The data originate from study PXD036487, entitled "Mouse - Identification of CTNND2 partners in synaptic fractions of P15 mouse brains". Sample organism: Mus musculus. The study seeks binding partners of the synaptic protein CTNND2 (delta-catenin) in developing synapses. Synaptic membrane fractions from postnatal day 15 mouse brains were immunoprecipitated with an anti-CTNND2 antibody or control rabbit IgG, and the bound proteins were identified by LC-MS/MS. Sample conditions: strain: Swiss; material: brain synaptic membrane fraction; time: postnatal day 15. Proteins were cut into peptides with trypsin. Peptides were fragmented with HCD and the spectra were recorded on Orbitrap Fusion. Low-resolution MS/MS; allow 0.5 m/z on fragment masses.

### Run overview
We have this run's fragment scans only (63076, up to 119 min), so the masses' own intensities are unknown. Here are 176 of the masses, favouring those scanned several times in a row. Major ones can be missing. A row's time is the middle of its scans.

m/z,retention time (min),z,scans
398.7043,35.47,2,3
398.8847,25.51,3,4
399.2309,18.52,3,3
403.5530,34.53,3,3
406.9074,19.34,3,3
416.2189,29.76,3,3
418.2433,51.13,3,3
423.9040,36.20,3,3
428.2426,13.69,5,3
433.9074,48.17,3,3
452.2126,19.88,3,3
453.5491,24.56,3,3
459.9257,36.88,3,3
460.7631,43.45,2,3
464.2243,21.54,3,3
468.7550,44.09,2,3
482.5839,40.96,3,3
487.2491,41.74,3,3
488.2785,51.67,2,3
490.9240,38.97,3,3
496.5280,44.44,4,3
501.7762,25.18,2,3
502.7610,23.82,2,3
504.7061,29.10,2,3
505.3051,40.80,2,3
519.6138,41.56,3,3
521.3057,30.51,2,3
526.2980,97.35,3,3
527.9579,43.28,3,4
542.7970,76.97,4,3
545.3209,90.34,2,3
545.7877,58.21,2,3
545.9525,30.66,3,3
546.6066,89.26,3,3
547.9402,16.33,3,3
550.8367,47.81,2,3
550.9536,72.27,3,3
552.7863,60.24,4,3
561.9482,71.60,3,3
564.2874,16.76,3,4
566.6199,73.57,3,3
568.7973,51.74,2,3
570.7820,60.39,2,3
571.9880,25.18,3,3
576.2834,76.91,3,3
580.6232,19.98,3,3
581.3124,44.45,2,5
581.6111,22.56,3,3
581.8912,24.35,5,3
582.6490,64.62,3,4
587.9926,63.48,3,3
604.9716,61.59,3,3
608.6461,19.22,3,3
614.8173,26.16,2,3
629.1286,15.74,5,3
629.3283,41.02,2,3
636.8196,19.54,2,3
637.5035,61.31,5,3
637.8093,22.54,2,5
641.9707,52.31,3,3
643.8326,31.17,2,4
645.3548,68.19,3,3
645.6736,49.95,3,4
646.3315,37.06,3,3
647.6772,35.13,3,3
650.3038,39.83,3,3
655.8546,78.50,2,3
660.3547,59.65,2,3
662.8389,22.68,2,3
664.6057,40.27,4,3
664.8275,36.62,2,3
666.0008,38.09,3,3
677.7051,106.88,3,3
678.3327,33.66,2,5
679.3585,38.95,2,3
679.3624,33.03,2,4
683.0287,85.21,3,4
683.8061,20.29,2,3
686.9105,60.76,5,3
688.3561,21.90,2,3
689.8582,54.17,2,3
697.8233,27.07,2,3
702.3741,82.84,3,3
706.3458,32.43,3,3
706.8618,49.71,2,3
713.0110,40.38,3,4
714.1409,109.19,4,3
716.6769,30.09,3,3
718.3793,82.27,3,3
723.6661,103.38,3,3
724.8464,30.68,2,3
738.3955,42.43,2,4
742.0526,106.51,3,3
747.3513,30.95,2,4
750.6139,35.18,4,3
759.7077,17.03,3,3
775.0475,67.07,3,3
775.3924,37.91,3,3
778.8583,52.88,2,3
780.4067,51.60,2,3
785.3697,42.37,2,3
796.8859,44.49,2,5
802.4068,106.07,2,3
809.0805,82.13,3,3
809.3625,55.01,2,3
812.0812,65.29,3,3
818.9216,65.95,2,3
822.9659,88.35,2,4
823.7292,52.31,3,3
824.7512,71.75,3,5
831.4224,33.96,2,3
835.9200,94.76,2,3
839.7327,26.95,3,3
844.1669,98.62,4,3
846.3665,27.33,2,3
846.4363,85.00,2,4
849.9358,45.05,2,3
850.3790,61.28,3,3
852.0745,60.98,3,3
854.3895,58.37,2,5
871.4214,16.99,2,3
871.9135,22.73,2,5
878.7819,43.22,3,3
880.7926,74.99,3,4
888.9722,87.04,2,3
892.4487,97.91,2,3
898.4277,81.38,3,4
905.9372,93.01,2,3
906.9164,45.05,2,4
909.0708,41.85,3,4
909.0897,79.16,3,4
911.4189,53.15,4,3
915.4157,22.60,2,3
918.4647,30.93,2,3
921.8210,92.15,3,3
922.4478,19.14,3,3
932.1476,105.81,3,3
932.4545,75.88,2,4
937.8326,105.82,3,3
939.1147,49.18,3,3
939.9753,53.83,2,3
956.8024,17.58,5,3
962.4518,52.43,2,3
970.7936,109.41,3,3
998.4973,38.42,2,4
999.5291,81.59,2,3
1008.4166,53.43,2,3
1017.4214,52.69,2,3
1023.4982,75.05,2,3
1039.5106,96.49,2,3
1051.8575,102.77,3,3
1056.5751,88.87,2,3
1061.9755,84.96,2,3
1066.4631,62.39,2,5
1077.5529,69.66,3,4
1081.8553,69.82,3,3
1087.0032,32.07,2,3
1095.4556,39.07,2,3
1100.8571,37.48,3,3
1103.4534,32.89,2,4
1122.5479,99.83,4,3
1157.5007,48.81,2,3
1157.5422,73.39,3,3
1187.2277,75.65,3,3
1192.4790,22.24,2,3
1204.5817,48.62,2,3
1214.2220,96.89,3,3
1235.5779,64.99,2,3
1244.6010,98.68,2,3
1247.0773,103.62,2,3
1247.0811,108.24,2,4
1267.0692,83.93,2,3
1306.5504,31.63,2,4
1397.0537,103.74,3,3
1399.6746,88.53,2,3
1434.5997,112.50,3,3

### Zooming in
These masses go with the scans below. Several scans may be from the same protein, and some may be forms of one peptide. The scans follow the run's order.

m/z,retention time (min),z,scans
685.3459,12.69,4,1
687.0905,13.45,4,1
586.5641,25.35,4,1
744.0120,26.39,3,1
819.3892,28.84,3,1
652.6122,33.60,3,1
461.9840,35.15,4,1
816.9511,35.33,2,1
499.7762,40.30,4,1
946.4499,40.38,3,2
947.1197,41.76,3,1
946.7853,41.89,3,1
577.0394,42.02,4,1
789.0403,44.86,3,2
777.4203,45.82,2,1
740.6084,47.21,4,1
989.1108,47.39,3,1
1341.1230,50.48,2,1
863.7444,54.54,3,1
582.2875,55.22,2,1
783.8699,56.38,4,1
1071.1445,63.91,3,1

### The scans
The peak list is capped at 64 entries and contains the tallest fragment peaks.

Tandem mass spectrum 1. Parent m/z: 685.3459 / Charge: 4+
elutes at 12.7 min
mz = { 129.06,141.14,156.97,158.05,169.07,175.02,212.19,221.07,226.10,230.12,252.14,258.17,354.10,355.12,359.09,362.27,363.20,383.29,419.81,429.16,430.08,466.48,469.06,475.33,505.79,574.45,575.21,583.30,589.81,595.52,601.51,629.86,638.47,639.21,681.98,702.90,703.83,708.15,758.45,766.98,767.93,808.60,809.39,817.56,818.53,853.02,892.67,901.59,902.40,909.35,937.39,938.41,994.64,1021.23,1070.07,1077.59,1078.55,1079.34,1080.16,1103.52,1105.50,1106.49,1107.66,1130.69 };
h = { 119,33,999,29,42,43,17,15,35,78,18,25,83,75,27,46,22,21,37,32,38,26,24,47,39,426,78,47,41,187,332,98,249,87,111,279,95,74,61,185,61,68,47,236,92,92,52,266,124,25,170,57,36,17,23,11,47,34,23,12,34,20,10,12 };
Leading candidate: TKPQQPAGEPATQEQPTPESRHPAR, confident
What each peak is: y(1)-18 = 156.97, y(1) = 175.02, b(2) = 230.12, y(6)^2 = 362.27, y(8)^2 = 475.33, y(10)^2 = 574.45, b(5) = 583.30, y(16)^3 = 601.51, y(11)^2 or y(17)-18^3 = 638.47, y(12)^2 = 702.90, y(13)^2 = 766.98, y(14)^2 = 817.56, y(15)^2 = 853.02, y(16)^2 = 901.59, b(9) = 937.39, b(9) 13C = 938.41, y(18)^2 = 994.64, y(20)^2 = 1078.55, b(11) = 1105.50, b(11) 13C = 1106.49

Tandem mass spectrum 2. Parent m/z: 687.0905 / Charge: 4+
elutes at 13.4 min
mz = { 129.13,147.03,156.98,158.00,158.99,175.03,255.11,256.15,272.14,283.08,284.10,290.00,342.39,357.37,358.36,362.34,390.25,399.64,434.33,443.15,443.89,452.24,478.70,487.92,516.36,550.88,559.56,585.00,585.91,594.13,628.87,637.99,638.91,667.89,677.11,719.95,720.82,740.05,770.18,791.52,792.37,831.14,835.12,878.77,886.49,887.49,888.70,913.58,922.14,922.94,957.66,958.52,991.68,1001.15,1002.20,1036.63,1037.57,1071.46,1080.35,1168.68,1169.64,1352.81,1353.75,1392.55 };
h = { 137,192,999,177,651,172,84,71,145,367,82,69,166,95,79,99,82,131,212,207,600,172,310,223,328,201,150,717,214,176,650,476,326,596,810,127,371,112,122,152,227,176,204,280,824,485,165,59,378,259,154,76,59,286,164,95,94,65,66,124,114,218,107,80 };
Leading candidate: GAHAHSGPTSAGSSSVPSPGQPGSPSVSKK with an M+2 precursor, fairly confident
What each peak is: b(2) or y(1)-18 = 129.13, y(1) = 147.03, y(3) = 362.34, y(9)^2 = 443.89, b(10)^2 = 452.24, b(11)^2 = 487.92, b(12)^2 = 516.36, y(12)^2 = 585.00, b(15)-18^2 = 637.99, y(22)^3 or y(14)^2 = 677.11, y(16)^2 = 770.18, y(9) = 886.49, y(9) 13C = 887.49, y(11) = 1071.46, y(12) = 1168.68, y(12) 13C = 1169.64, y(14) = 1352.81, y(14) 13C = 1353.75

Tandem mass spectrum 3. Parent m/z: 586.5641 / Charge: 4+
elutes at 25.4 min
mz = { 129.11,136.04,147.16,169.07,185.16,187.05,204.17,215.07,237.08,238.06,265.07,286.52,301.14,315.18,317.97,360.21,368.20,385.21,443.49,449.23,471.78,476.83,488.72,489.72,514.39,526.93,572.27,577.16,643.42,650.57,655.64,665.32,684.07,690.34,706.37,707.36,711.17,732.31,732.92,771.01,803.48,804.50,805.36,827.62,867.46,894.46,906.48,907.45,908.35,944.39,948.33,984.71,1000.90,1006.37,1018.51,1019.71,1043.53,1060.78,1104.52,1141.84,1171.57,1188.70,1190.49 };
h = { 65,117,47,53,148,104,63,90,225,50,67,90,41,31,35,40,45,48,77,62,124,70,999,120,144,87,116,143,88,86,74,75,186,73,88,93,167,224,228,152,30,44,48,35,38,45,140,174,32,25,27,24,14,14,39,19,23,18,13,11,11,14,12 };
Leading candidate: LVHSRPLSQHQEQILQMNGK, confident
What each peak is: y(1)-18 = 129.11, y(1) = 147.16, a(2) = 185.16, y(2)-17 = 187.05, y(2) = 204.17, y(3)-17 = 301.14, y(4) = 449.23, b(12)^3 = 471.78, y(13)^3 or b(13)^3 = 514.39, y(5) = 577.16, b(12)^2 = 707.36, y(18)^3 = 711.17, y(13)^2 or b(13)^2 = 771.01, b(16)^2 = 948.33, b(9) = 1018.51, y(9)-17 = 1043.53, y(10) = 1188.70

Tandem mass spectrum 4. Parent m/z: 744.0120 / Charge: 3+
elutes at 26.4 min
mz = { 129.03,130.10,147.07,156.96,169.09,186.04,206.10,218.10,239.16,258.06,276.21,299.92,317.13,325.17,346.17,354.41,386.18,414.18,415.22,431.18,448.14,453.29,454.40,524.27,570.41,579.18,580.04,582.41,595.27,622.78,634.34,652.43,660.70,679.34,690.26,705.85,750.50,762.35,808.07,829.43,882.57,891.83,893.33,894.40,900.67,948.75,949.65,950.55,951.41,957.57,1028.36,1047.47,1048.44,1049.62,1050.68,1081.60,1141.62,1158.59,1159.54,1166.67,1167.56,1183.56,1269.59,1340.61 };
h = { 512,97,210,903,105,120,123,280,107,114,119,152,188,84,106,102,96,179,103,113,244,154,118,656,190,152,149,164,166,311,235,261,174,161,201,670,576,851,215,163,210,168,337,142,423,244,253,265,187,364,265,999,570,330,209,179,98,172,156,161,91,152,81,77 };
Leading candidate: MGQNGQDPVKQPGMGAADTEAK, confident
What each peak is: y(1)-18 = 129.03, y(1) = 147.07, y(2) = 218.10, b(3) = 317.13, b(4) = 431.18, y(4) = 448.14, y(11)^2 = 524.27, y(6) = 634.34, y(13)^2 = 652.43, y(15)^2 = 750.50, y(8) = 762.35, y(16)^2 = 808.07, b(18)^2 = 891.83, y(9) = 893.33, y(9) 13C = 894.40, y(18)^2 = 900.67, y(10) = 950.55, y(10) 13C = 951.41, y(19)^2 = 957.57, y(11) = 1047.47, y(11) 13C = 1048.44, b(11) = 1183.56

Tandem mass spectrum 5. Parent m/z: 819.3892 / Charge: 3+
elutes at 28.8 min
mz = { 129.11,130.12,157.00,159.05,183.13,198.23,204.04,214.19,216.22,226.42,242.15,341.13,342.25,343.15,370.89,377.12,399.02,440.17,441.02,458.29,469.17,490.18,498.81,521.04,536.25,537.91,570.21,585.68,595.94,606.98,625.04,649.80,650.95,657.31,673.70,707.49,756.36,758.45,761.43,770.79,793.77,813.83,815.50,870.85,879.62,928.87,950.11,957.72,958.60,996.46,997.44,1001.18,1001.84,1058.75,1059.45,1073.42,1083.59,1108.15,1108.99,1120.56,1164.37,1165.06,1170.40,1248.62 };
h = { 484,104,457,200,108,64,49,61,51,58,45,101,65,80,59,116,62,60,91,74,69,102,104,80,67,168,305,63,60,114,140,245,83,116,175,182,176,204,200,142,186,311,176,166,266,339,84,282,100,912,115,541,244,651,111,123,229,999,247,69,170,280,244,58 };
Leading candidate: KIVDSGVQTDDEETADRTYASR, confident
What each peak is: y(1)-18 = 157.00, a(2) = 214.19, b(2) = 242.15, b(3) = 341.13, y(6)^2 = 377.12, y(9)^2 = 521.04, y(11)^2 = 649.80, y(12)^2 = 707.49, b(21)^3 = 761.43, parent-18^3 = 813.83, y(14)^2 = 815.50, y(15)^2 = 879.62, y(16)^2 = 928.87, y(17)^2 = 957.72, y(18)^2 = 1001.18, y(19)^2 = 1058.75, y(20)^2 = 1108.15, y(21)^2 = 1164.37

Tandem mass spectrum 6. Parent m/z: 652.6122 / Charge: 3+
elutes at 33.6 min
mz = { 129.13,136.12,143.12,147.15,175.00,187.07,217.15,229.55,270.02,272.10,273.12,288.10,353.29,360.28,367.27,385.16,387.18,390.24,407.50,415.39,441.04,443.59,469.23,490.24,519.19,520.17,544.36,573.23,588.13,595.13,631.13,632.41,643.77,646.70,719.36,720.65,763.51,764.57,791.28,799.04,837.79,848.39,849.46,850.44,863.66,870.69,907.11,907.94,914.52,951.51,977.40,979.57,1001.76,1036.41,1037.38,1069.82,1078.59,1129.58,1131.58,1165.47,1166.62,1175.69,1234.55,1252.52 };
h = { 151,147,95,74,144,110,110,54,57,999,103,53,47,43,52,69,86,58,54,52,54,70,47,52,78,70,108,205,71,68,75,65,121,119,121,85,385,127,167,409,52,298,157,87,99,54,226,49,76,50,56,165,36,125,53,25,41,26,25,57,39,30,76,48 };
Leading candidate: VRGQYDEMGESMADDPR, confident
What each peak is: immonium Y = 136.12, y(1) = 175.00, y(2) = 272.10, b(6)^2 = 360.28, y(3) = 387.18, b(8)^2 = 490.24, y(5) = 573.23, parent-18^3 = 646.70, b(6) = 719.36, y(7) = 791.28, b(7) = 848.39, b(7) 13C = 849.46, y(9) = 977.40, b(9) = 1036.41, b(9) 13C = 1037.38, b(10) = 1165.47, b(10) 13C = 1166.62, b(11)-18 = 1234.55, b(11) = 1252.52

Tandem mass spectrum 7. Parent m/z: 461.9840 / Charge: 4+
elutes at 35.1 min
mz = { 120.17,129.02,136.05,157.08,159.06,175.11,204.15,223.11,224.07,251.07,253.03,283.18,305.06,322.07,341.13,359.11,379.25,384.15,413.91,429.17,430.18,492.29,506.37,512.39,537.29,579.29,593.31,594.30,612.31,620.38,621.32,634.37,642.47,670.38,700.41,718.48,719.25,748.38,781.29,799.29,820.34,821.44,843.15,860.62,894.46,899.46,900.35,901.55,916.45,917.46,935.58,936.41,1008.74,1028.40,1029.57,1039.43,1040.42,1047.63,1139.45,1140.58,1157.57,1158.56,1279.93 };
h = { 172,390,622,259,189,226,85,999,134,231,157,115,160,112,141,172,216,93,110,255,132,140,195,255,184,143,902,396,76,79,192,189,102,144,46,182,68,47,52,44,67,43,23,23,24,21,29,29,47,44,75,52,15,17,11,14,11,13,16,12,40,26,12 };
Leading candidate: WYPLKEQTESIEHGK, confident
What each peak is: y(1)-18 = 129.02, immonium Y = 136.05, immonium W = 159.06, y(2) = 204.15, a(2) = 322.07, y(3) = 341.13, b(3)-18 = 429.17, y(10)^2 or b(9)-18^2 = 579.29, y(11)-18^2 = 634.37, y(6) = 670.38, y(13)^2 = 748.38, y(7)-18 = 781.29, y(8) = 900.35

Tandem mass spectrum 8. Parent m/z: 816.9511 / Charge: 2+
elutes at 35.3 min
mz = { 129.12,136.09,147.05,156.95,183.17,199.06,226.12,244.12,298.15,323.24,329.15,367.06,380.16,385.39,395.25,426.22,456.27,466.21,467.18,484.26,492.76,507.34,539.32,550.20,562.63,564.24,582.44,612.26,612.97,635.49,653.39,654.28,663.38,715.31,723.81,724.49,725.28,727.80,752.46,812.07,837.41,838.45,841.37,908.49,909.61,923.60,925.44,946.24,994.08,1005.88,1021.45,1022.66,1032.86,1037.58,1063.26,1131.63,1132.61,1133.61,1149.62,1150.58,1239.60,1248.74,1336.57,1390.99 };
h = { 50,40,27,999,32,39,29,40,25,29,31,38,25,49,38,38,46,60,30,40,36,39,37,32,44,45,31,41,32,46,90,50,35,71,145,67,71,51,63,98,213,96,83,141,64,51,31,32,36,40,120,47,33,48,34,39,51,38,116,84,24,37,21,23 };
Leading candidate: ADPTVQLAPSPPKSPK, confident
What each peak is: y(1)-18 = 129.12, y(1) = 147.05, y(2)-18 = 226.12, y(2) = 244.12, b(4)-18 = 367.06, a(5) = 456.27, b(5)-18 = 466.21, b(5) = 484.26, y(5)-17 = 539.32, b(6) = 612.26, y(6) = 653.39, y(6) 13C = 654.28, y(14)^2 = 723.81, b(7) = 725.28, y(8) = 837.41, y(8) 13C = 838.45, y(9) = 908.49, y(9) 13C = 909.61, y(10) = 1021.45, y(11)-18 = 1131.63, y(11)-17 = 1132.61, y(11)-17 13C = 1133.61, y(11) = 1149.62, y(11) 13C = 1150.58, y(12) = 1248.74

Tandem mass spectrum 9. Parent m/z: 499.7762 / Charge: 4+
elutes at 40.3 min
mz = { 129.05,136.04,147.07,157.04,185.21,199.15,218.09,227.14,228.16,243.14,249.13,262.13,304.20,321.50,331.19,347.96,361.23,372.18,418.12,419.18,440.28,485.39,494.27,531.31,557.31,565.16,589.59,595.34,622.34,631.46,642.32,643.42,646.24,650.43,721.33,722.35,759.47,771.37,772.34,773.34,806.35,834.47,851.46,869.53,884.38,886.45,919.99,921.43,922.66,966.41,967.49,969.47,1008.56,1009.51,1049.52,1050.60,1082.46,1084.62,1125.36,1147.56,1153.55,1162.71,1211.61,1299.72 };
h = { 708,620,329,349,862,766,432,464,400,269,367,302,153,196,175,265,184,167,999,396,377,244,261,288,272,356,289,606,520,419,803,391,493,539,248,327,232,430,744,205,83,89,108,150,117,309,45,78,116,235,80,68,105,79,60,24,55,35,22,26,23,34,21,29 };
Leading candidate: IVGGKEIPGHSGEIGAYIAK, confident
What each peak is: y(1)-18 = 129.05, immonium Y = 136.04, y(1) = 147.07, a(2) = 185.21, y(2) = 218.09, y(3) = 331.19, y(4) = 494.27, y(16)^3 = 557.31, y(5) = 565.16, y(18)^3 = 595.34, y(6) = 622.34, b(13)^2 = 631.46, y(13)^2 = 650.43, y(15)^2 = 771.37, b(9)-17 = 834.47, b(9) = 851.46, y(9) = 921.43, y(10) = 1008.56, y(10) 13C = 1009.51, y(13) = 1299.72

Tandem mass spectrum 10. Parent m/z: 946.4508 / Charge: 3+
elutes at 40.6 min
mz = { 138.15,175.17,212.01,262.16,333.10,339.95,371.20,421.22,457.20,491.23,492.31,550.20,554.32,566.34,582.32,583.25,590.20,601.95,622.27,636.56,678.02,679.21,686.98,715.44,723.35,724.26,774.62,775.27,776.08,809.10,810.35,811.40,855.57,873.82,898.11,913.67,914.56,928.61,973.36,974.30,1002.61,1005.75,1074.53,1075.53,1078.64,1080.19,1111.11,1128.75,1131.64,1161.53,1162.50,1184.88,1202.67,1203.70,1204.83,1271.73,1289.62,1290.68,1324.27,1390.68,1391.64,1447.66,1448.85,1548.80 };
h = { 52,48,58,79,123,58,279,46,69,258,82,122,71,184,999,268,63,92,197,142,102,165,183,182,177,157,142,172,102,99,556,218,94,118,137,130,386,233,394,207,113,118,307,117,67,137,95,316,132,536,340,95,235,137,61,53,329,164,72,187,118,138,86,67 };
Leading candidate: RTLPNPPPEEASTGTQSTYSTMGTASR, confident
What each peak is: y(1) = 175.17, y(2) = 262.16, y(3) = 333.10, b(3) = 371.20, y(5) = 491.23, y(5) 13C = 492.31, a(5) = 554.32, b(10)^2 = 566.34, b(5) = 582.32, b(5) 13C = 583.25, b(11)^2 = 601.95, y(6) = 622.27, b(13)-18^2 or y(13)-18^2 = 686.98, b(14)-18^2 or y(14)-18^2 = 715.44, y(7) = 723.35, y(15)^2 or b(15)^2 = 775.27, y(8) = 810.35, y(8) 13C = 811.40, y(9) = 973.36, y(9) 13C = 974.30, b(9) = 1002.61, y(10) = 1074.53, y(10) 13C = 1075.53, y(21)^2 = 1080.19, y(22)^2 = 1128.75, b(10) = 1131.64, y(11) = 1161.53, y(11) 13C = 1162.50, b(11) or b(23)^2 = 1202.67, b(12) or y(12) = 1289.62, b(13) or y(13) = 1390.68, y(14) or b(14) = 1447.66

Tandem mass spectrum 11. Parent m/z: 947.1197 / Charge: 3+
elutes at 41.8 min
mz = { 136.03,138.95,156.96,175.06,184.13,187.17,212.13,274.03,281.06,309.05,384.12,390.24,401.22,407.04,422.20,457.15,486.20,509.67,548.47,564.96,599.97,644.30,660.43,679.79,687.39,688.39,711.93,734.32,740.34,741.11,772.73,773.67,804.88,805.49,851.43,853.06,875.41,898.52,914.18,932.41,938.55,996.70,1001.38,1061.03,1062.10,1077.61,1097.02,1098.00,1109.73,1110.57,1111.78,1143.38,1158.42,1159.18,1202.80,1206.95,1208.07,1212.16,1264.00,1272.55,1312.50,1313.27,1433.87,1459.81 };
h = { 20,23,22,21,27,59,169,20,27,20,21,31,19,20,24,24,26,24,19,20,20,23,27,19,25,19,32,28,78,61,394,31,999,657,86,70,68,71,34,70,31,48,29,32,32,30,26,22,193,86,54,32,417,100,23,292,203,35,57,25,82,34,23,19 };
Leading candidate: TLPNPPPEEASTGTQSTYSTMGTASRR with an M+2 precursor, fairly confident
What each peak is: immonium Y = 136.03, y(1) = 175.06, a(2) = 187.17, y(22)^3 = 772.73, b(16)^2 or y(23)^3 = 804.88, y(16)^2 = 853.06, y(19)^2 = 996.70, y(20)^2 = 1061.03, y(21)^2 = 1109.73, y(22)^2 = 1158.42, y(23)^2 = 1206.95, y(25)^2 = 1312.50

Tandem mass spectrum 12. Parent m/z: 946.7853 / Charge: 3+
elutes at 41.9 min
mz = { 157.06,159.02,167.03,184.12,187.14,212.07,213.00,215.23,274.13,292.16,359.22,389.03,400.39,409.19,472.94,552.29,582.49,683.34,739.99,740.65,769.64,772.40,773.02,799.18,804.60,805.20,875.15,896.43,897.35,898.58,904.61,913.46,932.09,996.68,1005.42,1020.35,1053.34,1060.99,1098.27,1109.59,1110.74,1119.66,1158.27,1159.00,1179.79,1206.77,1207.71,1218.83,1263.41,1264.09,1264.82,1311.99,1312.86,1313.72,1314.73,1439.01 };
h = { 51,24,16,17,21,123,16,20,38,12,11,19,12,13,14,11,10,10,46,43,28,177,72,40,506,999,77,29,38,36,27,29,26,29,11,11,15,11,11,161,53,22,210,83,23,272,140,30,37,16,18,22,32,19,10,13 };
Leading candidate: TLPNPPPEEASTGTQSTYSTMGTASRR with an M+1 precursor, fairly confident
What each peak is: a(2) = 187.14, b(2) = 215.23, y(22)^3 = 772.40, b(16)^2 = 804.60, y(23)^3 = 805.20, y(25)^3 = 875.15, y(17)^2 = 896.43, y(18)^2 = 932.09, y(19)^2 = 996.68, y(21)^2 = 1109.59, y(22)^2 = 1158.27, y(23)^2 = 1206.77, y(25)^2 = 1311.99

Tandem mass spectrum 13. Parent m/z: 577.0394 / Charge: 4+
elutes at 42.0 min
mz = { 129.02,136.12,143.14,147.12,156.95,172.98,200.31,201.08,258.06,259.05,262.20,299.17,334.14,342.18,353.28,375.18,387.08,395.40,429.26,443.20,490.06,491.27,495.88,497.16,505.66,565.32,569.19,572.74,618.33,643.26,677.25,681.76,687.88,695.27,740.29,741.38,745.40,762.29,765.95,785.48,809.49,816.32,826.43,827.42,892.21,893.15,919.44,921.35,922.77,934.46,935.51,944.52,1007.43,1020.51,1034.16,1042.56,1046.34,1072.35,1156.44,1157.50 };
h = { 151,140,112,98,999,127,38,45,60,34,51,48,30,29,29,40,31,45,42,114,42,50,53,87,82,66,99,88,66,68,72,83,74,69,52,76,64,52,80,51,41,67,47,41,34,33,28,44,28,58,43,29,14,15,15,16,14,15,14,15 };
Leading candidate: RANTPLYHGFKEVEENWSK, confident
What each peak is: a(1) or y(1)-18 = 129.02, immonium Y = 136.12, y(1) = 147.12, b(3) = 342.18, b(4) = 443.20, b(9)^2 or b(13)^3 = 505.66, parent-18^4 = 572.74, b(11)^2 = 643.26, y(12)^2 = 745.40, b(7) = 816.32, y(8) = 1020.51, b(10) = 1157.50

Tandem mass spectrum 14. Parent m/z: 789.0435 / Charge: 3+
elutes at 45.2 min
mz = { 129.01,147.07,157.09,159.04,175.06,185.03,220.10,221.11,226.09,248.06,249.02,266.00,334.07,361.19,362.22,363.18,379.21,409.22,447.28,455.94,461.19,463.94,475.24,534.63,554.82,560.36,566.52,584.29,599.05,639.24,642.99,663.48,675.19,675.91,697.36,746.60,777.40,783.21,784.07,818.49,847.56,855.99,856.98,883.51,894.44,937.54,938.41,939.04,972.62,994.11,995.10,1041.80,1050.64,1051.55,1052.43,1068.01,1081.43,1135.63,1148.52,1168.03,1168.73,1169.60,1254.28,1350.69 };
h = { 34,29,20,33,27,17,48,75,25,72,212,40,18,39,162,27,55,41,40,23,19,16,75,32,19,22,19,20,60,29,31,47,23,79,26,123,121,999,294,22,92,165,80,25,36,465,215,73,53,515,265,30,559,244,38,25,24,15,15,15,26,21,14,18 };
Leading candidate: QHLLYQQEEERQAQFMMR, confident
What each peak is: y(1)-18 = 157.09, y(1) = 175.06, b(2)-18 = 248.06, b(2)-17 = 249.02, b(2) = 266.00, b(3)-18 = 361.19, b(3)-17 = 362.22, b(3)-17 13C = 363.18, b(3) = 379.21, b(4)-17 = 475.24, y(4) = 584.29, y(10)^2 = 663.48, y(17)^3 = 746.60, y(6) or b(6) = 783.21, y(13)^2 = 855.99, y(14)^2 = 937.54, y(15)^2 = 994.11, y(16)^2 = 1050.64

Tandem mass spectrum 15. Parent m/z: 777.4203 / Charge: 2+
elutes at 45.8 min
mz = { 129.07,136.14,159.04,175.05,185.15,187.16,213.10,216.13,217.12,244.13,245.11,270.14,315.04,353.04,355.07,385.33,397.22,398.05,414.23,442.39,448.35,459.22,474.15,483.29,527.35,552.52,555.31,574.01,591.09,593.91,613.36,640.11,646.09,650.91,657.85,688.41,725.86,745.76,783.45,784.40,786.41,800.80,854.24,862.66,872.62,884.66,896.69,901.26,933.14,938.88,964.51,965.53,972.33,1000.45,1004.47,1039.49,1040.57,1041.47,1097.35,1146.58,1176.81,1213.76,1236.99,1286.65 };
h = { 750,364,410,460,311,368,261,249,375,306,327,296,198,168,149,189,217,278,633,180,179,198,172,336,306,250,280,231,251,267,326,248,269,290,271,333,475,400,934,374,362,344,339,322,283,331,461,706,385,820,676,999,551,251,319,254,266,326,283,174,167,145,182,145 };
Leading candidate: RSPGSPVCRVDRPK, fairly confident
What each peak is: a(1) = 129.07, a(2) = 216.13, y(2) or b(2) = 244.13, b(4) = 398.05, y(8) = 972.33, b(10) = 1039.49, y(11) = 1213.76

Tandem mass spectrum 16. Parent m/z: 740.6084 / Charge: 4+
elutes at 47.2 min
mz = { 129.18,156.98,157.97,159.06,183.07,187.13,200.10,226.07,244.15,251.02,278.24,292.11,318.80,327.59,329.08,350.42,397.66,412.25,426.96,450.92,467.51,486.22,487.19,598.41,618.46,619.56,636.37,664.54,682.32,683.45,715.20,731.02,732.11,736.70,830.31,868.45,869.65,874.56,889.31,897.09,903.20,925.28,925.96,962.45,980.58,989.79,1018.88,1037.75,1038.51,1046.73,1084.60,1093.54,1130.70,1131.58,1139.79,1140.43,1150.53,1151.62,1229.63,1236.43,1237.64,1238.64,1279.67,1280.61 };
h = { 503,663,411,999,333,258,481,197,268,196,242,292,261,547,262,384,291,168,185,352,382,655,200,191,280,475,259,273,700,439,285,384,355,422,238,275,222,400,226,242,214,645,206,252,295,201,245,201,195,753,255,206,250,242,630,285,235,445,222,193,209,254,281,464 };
Leading candidate: NTRNPVWNETLQYHGITEEDMQRK, fairly confident
What each peak is: y(1)-18 = 129.18, immonium W = 159.06, b(5)^2 = 292.11, b(4) = 486.22, b(4) 13C = 487.19, b(6) = 682.32, b(7) = 868.45, y(14)^2 = 874.56, b(15)-18^2 = 897.09, y(15)^2 = 925.28, b(16)^2 = 962.45, y(16)-18^2 = 980.58, y(16)^2 = 989.79, y(17)^2 = 1046.73, b(9)-18 = 1093.54, y(18)-18^2 = 1130.70, y(18)^2 = 1139.79, y(20)^2 = 1237.64

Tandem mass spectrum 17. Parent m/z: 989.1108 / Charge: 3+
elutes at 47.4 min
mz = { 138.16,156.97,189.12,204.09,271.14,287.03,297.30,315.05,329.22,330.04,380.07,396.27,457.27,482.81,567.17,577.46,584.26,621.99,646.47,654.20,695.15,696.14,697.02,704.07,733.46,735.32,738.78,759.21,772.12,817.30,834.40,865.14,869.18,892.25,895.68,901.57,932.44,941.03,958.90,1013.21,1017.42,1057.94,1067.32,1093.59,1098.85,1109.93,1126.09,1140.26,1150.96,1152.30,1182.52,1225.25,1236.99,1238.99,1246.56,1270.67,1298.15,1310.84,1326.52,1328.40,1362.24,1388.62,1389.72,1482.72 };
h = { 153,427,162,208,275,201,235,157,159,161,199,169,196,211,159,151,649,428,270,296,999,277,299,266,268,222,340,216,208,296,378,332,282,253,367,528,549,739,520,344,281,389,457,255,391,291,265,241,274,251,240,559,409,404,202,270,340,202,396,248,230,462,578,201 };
Leading candidate: GGSLGCQTETDPDTQSPPYMGATSPPKDK, fairly confident
What each peak is: b(4)-18 = 297.30, b(4) = 315.05, b(6)-18 = 457.27, y(5) = 584.26, y(12)^2 = 646.47, y(13)^2 = 695.15, y(14)^2 = 738.78, y(18)^2 or b(19)-18^2 = 958.90, y(20)^2 = 1067.32, y(22)^2 or b(24)-18^2 = 1182.52, y(23)^2 = 1246.56, y(25)^2 = 1326.52, y(13) = 1388.62

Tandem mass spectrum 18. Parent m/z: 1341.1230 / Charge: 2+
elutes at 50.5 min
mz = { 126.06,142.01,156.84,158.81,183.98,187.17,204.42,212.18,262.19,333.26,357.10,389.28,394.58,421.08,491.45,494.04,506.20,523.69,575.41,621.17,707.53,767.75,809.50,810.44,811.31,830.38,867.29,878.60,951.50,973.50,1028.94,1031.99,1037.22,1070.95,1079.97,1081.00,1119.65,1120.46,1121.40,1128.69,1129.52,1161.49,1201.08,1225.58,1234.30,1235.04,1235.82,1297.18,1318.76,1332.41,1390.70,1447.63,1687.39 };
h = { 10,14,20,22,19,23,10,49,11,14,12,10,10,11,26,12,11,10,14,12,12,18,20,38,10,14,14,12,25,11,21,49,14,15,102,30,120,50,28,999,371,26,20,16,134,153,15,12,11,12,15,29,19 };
Against scan 10, the neutral mass is about 156.10 Da lighter. The peaks in common include that scan's y(2), y(5), y(8), y(9), y(11), y(21)^2 and y(22)^2.
Leading candidate: TLPNPPPEEASTGTQSTYSTMGTASR, fairly confident
What each peak is: a(2) = 187.17, y(2) = 262.19, y(5) = 491.45, y(16)-18^2 = 809.50, y(8) = 810.44, y(8) 13C = 811.31, y(9) = 973.50, y(21)^2 = 1079.97, y(22)-18^2 = 1119.65, y(22)^2 = 1128.69, y(11) = 1161.49, y(24)^2 = 1234.30, b(12) = 1235.04, y(14) = 1447.63

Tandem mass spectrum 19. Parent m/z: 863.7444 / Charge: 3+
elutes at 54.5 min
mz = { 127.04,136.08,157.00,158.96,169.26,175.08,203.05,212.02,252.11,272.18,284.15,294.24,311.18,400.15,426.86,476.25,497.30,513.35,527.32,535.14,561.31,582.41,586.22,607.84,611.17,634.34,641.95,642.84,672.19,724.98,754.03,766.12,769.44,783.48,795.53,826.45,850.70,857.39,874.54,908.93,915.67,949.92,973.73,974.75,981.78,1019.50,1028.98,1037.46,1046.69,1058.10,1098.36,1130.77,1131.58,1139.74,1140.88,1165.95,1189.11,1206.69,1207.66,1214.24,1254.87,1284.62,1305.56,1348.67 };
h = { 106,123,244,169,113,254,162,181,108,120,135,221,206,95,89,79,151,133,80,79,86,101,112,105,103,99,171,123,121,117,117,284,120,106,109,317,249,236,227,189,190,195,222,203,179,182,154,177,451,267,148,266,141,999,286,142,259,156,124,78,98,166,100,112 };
Leading candidate: NPVWNETLQYHGITEEDMQRK with an M+1 precursor, fairly confident
What each peak is: immonium Y = 136.08, immonium W = 158.96, b(2) = 212.02, b(3)-17 = 294.24, b(3) = 311.18, b(4) = 497.30, y(11)^2 = 672.19, y(12)^2 = 754.03, y(14)^2 = 874.54, y(8)-17 = 1019.50, y(17)^2 = 1046.69, y(18)^2 = 1139.74, y(19)^2 = 1189.11, y(10) = 1206.69, y(10) 13C = 1207.66

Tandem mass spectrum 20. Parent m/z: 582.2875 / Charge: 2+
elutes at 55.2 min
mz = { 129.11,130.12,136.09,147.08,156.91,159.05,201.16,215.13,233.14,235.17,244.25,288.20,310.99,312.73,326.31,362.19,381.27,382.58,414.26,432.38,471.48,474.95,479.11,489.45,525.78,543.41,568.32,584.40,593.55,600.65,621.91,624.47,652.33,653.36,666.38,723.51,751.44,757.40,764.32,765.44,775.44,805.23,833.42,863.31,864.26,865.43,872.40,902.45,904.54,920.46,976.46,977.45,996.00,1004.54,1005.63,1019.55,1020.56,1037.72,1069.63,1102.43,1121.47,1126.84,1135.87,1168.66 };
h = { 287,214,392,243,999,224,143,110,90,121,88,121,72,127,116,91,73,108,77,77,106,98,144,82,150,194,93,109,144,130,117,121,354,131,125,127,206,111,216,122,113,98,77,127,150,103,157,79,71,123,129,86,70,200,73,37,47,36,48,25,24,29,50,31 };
Leading candidate: not identified

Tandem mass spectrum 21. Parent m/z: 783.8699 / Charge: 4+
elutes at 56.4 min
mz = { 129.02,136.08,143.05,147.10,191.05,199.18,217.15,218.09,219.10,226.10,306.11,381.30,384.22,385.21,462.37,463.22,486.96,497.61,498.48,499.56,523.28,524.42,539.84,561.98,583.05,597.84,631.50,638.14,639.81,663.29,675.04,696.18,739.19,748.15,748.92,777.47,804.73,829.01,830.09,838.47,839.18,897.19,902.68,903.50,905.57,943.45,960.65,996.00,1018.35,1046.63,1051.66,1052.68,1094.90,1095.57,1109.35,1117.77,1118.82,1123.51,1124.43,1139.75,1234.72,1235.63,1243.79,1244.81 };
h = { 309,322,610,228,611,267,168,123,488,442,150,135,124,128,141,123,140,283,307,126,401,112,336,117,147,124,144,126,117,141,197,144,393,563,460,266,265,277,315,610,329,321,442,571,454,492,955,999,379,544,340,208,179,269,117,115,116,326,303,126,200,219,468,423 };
Leading candidate: SMSDPKPLSPTADESSRAPFQYSEGFTAK with an M+1 precursor, fairly confident
What each peak is: y(1)-18 = 129.02, immonium Y = 136.08, y(1) = 147.10, a(2) = 191.05, b(2) = 219.10, b(3) = 306.11, y(5) = 523.28, y(5) 13C = 524.42, y(15)^2 = 838.47, y(16)^2 = 902.68, b(9) = 943.45, y(17)^2 = 960.65, y(18)^2 = 996.00, y(19)^2 = 1046.63, b(20)^2 = 1051.66, y(20)^2 = 1094.90, b(11)-18 = 1123.51, y(23)-18^2 = 1234.72, y(23)^2 = 1243.79

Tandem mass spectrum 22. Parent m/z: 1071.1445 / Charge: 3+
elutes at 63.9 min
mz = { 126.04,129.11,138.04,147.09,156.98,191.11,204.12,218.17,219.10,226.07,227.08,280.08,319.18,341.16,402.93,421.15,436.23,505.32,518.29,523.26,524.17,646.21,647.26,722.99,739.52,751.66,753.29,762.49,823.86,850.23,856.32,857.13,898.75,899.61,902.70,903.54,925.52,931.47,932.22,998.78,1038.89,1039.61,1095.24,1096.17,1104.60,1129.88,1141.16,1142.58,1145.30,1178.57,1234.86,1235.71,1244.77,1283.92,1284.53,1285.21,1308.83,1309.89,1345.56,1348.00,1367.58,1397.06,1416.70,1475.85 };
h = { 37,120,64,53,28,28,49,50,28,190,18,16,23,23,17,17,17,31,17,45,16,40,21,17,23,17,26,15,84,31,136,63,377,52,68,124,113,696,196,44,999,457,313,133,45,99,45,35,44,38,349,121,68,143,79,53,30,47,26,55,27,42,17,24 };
Leading candidate: SMSDPKPLS(ph)PTADESSRAPFQYSEGFTAK, fairly confident
What each peak is: y(1)-18 = 129.11, y(1) = 147.09, a(2) = 191.11, y(2) = 218.17, y(3) = 319.18, b(4) = 421.15, y(5)-18 = 505.32, y(5) = 523.26, y(5) 13C = 524.17, b(6) = 646.21, b(6) 13C = 647.26, y(7) = 739.52, y(22)^3 = 823.86, b(8) or y(23)^3 = 856.32, y(24)^3 or y(25)-98^3 = 898.75, y(25)^3 = 931.47, parent-98^3 = 1038.89, y(20)^2 = 1095.24, y(21)-98^2 = 1129.88, y(21)^2 = 1178.57, y(22)^2 or y(23)-98^2 = 1234.86, y(23)^2 = 1283.92, y(12) = 1345.56

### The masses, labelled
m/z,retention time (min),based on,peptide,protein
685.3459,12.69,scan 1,TKPQQPAGEPATQEQPTPESRHPAR,Rph3a
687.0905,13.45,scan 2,GAHAHSGPTSAGSSSVPSPGQPGSPSVSKK with an M+2 precursor,Pclo
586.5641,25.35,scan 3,LVHSRPLSQHQEQILQMNGK,Pclo
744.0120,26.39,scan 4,MGQNGQDPVKQPGMGAADTEAK,Pclo
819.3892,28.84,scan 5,KIVDSGVQTDDEETADRTYASR,Pclo
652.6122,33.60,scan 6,VRGQYDEMGESMADDPR,Pclo
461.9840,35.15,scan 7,WYPLKEQTESIEHGK,Pclo
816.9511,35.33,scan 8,ADPTVQLAPSPPKSPK,Pclo
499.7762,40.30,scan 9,IVGGKEIPGHSGEIGAYIAK,Pclo
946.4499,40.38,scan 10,RTLPNPPPEEASTGTQSTYSTMGTASR,Pclo
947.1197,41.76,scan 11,TLPNPPPEEASTGTQSTYSTMGTASRR with an M+2 precursor,Pclo
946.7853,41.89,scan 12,TLPNPPPEEASTGTQSTYSTMGTASRR with an M+1 precursor,Pclo
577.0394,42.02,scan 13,RANTPLYHGFKEVEENWSK,Ubr4
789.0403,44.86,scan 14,QHLLYQQEEERQAQFMMR,Pclo
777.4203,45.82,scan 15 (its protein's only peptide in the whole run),RSPGSPVCRVDRPK,Glcci1 (rests on one peptide)
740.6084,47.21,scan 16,NTRNPVWNETLQYHGITEEDMQRK,Rph3a
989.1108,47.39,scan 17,GGSLGCQTETDPDTQSPPYMGATSPPKDK,Pclo
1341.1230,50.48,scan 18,TLPNPPPEEASTGTQSTYSTMGTASR,Pclo
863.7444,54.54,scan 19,NPVWNETLQYHGITEEDMQRK with an M+1 precursor,Rph3a
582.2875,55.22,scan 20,no label,-
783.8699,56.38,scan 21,SMSDPKPLSPTADESSRAPFQYSEGFTAK with an M+1 precursor,Pclo
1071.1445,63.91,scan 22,SMSDPKPLS(ph)PTADESSRAPFQYSEGFTAK,Pclo

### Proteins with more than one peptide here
- Scans 1, 16 and 19: 3 peptides of Rabphilin-3A (Rph3a, P47708). These scans cover residues 172-196 and 440-463 of its 681 residues.
- Scans 2, 3, 4, 5, 6, 7, 8, 9, 10, 11, 12, 14, 17, 18, 21 and 22: 14 peptides of Protein piccolo (Pclo, Q9QYX7). These scans cover residues 3194-3211, 3348-3364, 3368-3389, 3491-3519, 3536-3551, 3608-3636, 3650-3677, 4395-4414, 4445-4464, 4575-4604, 4750-4764 and 4909-4930 of its 5068 residues.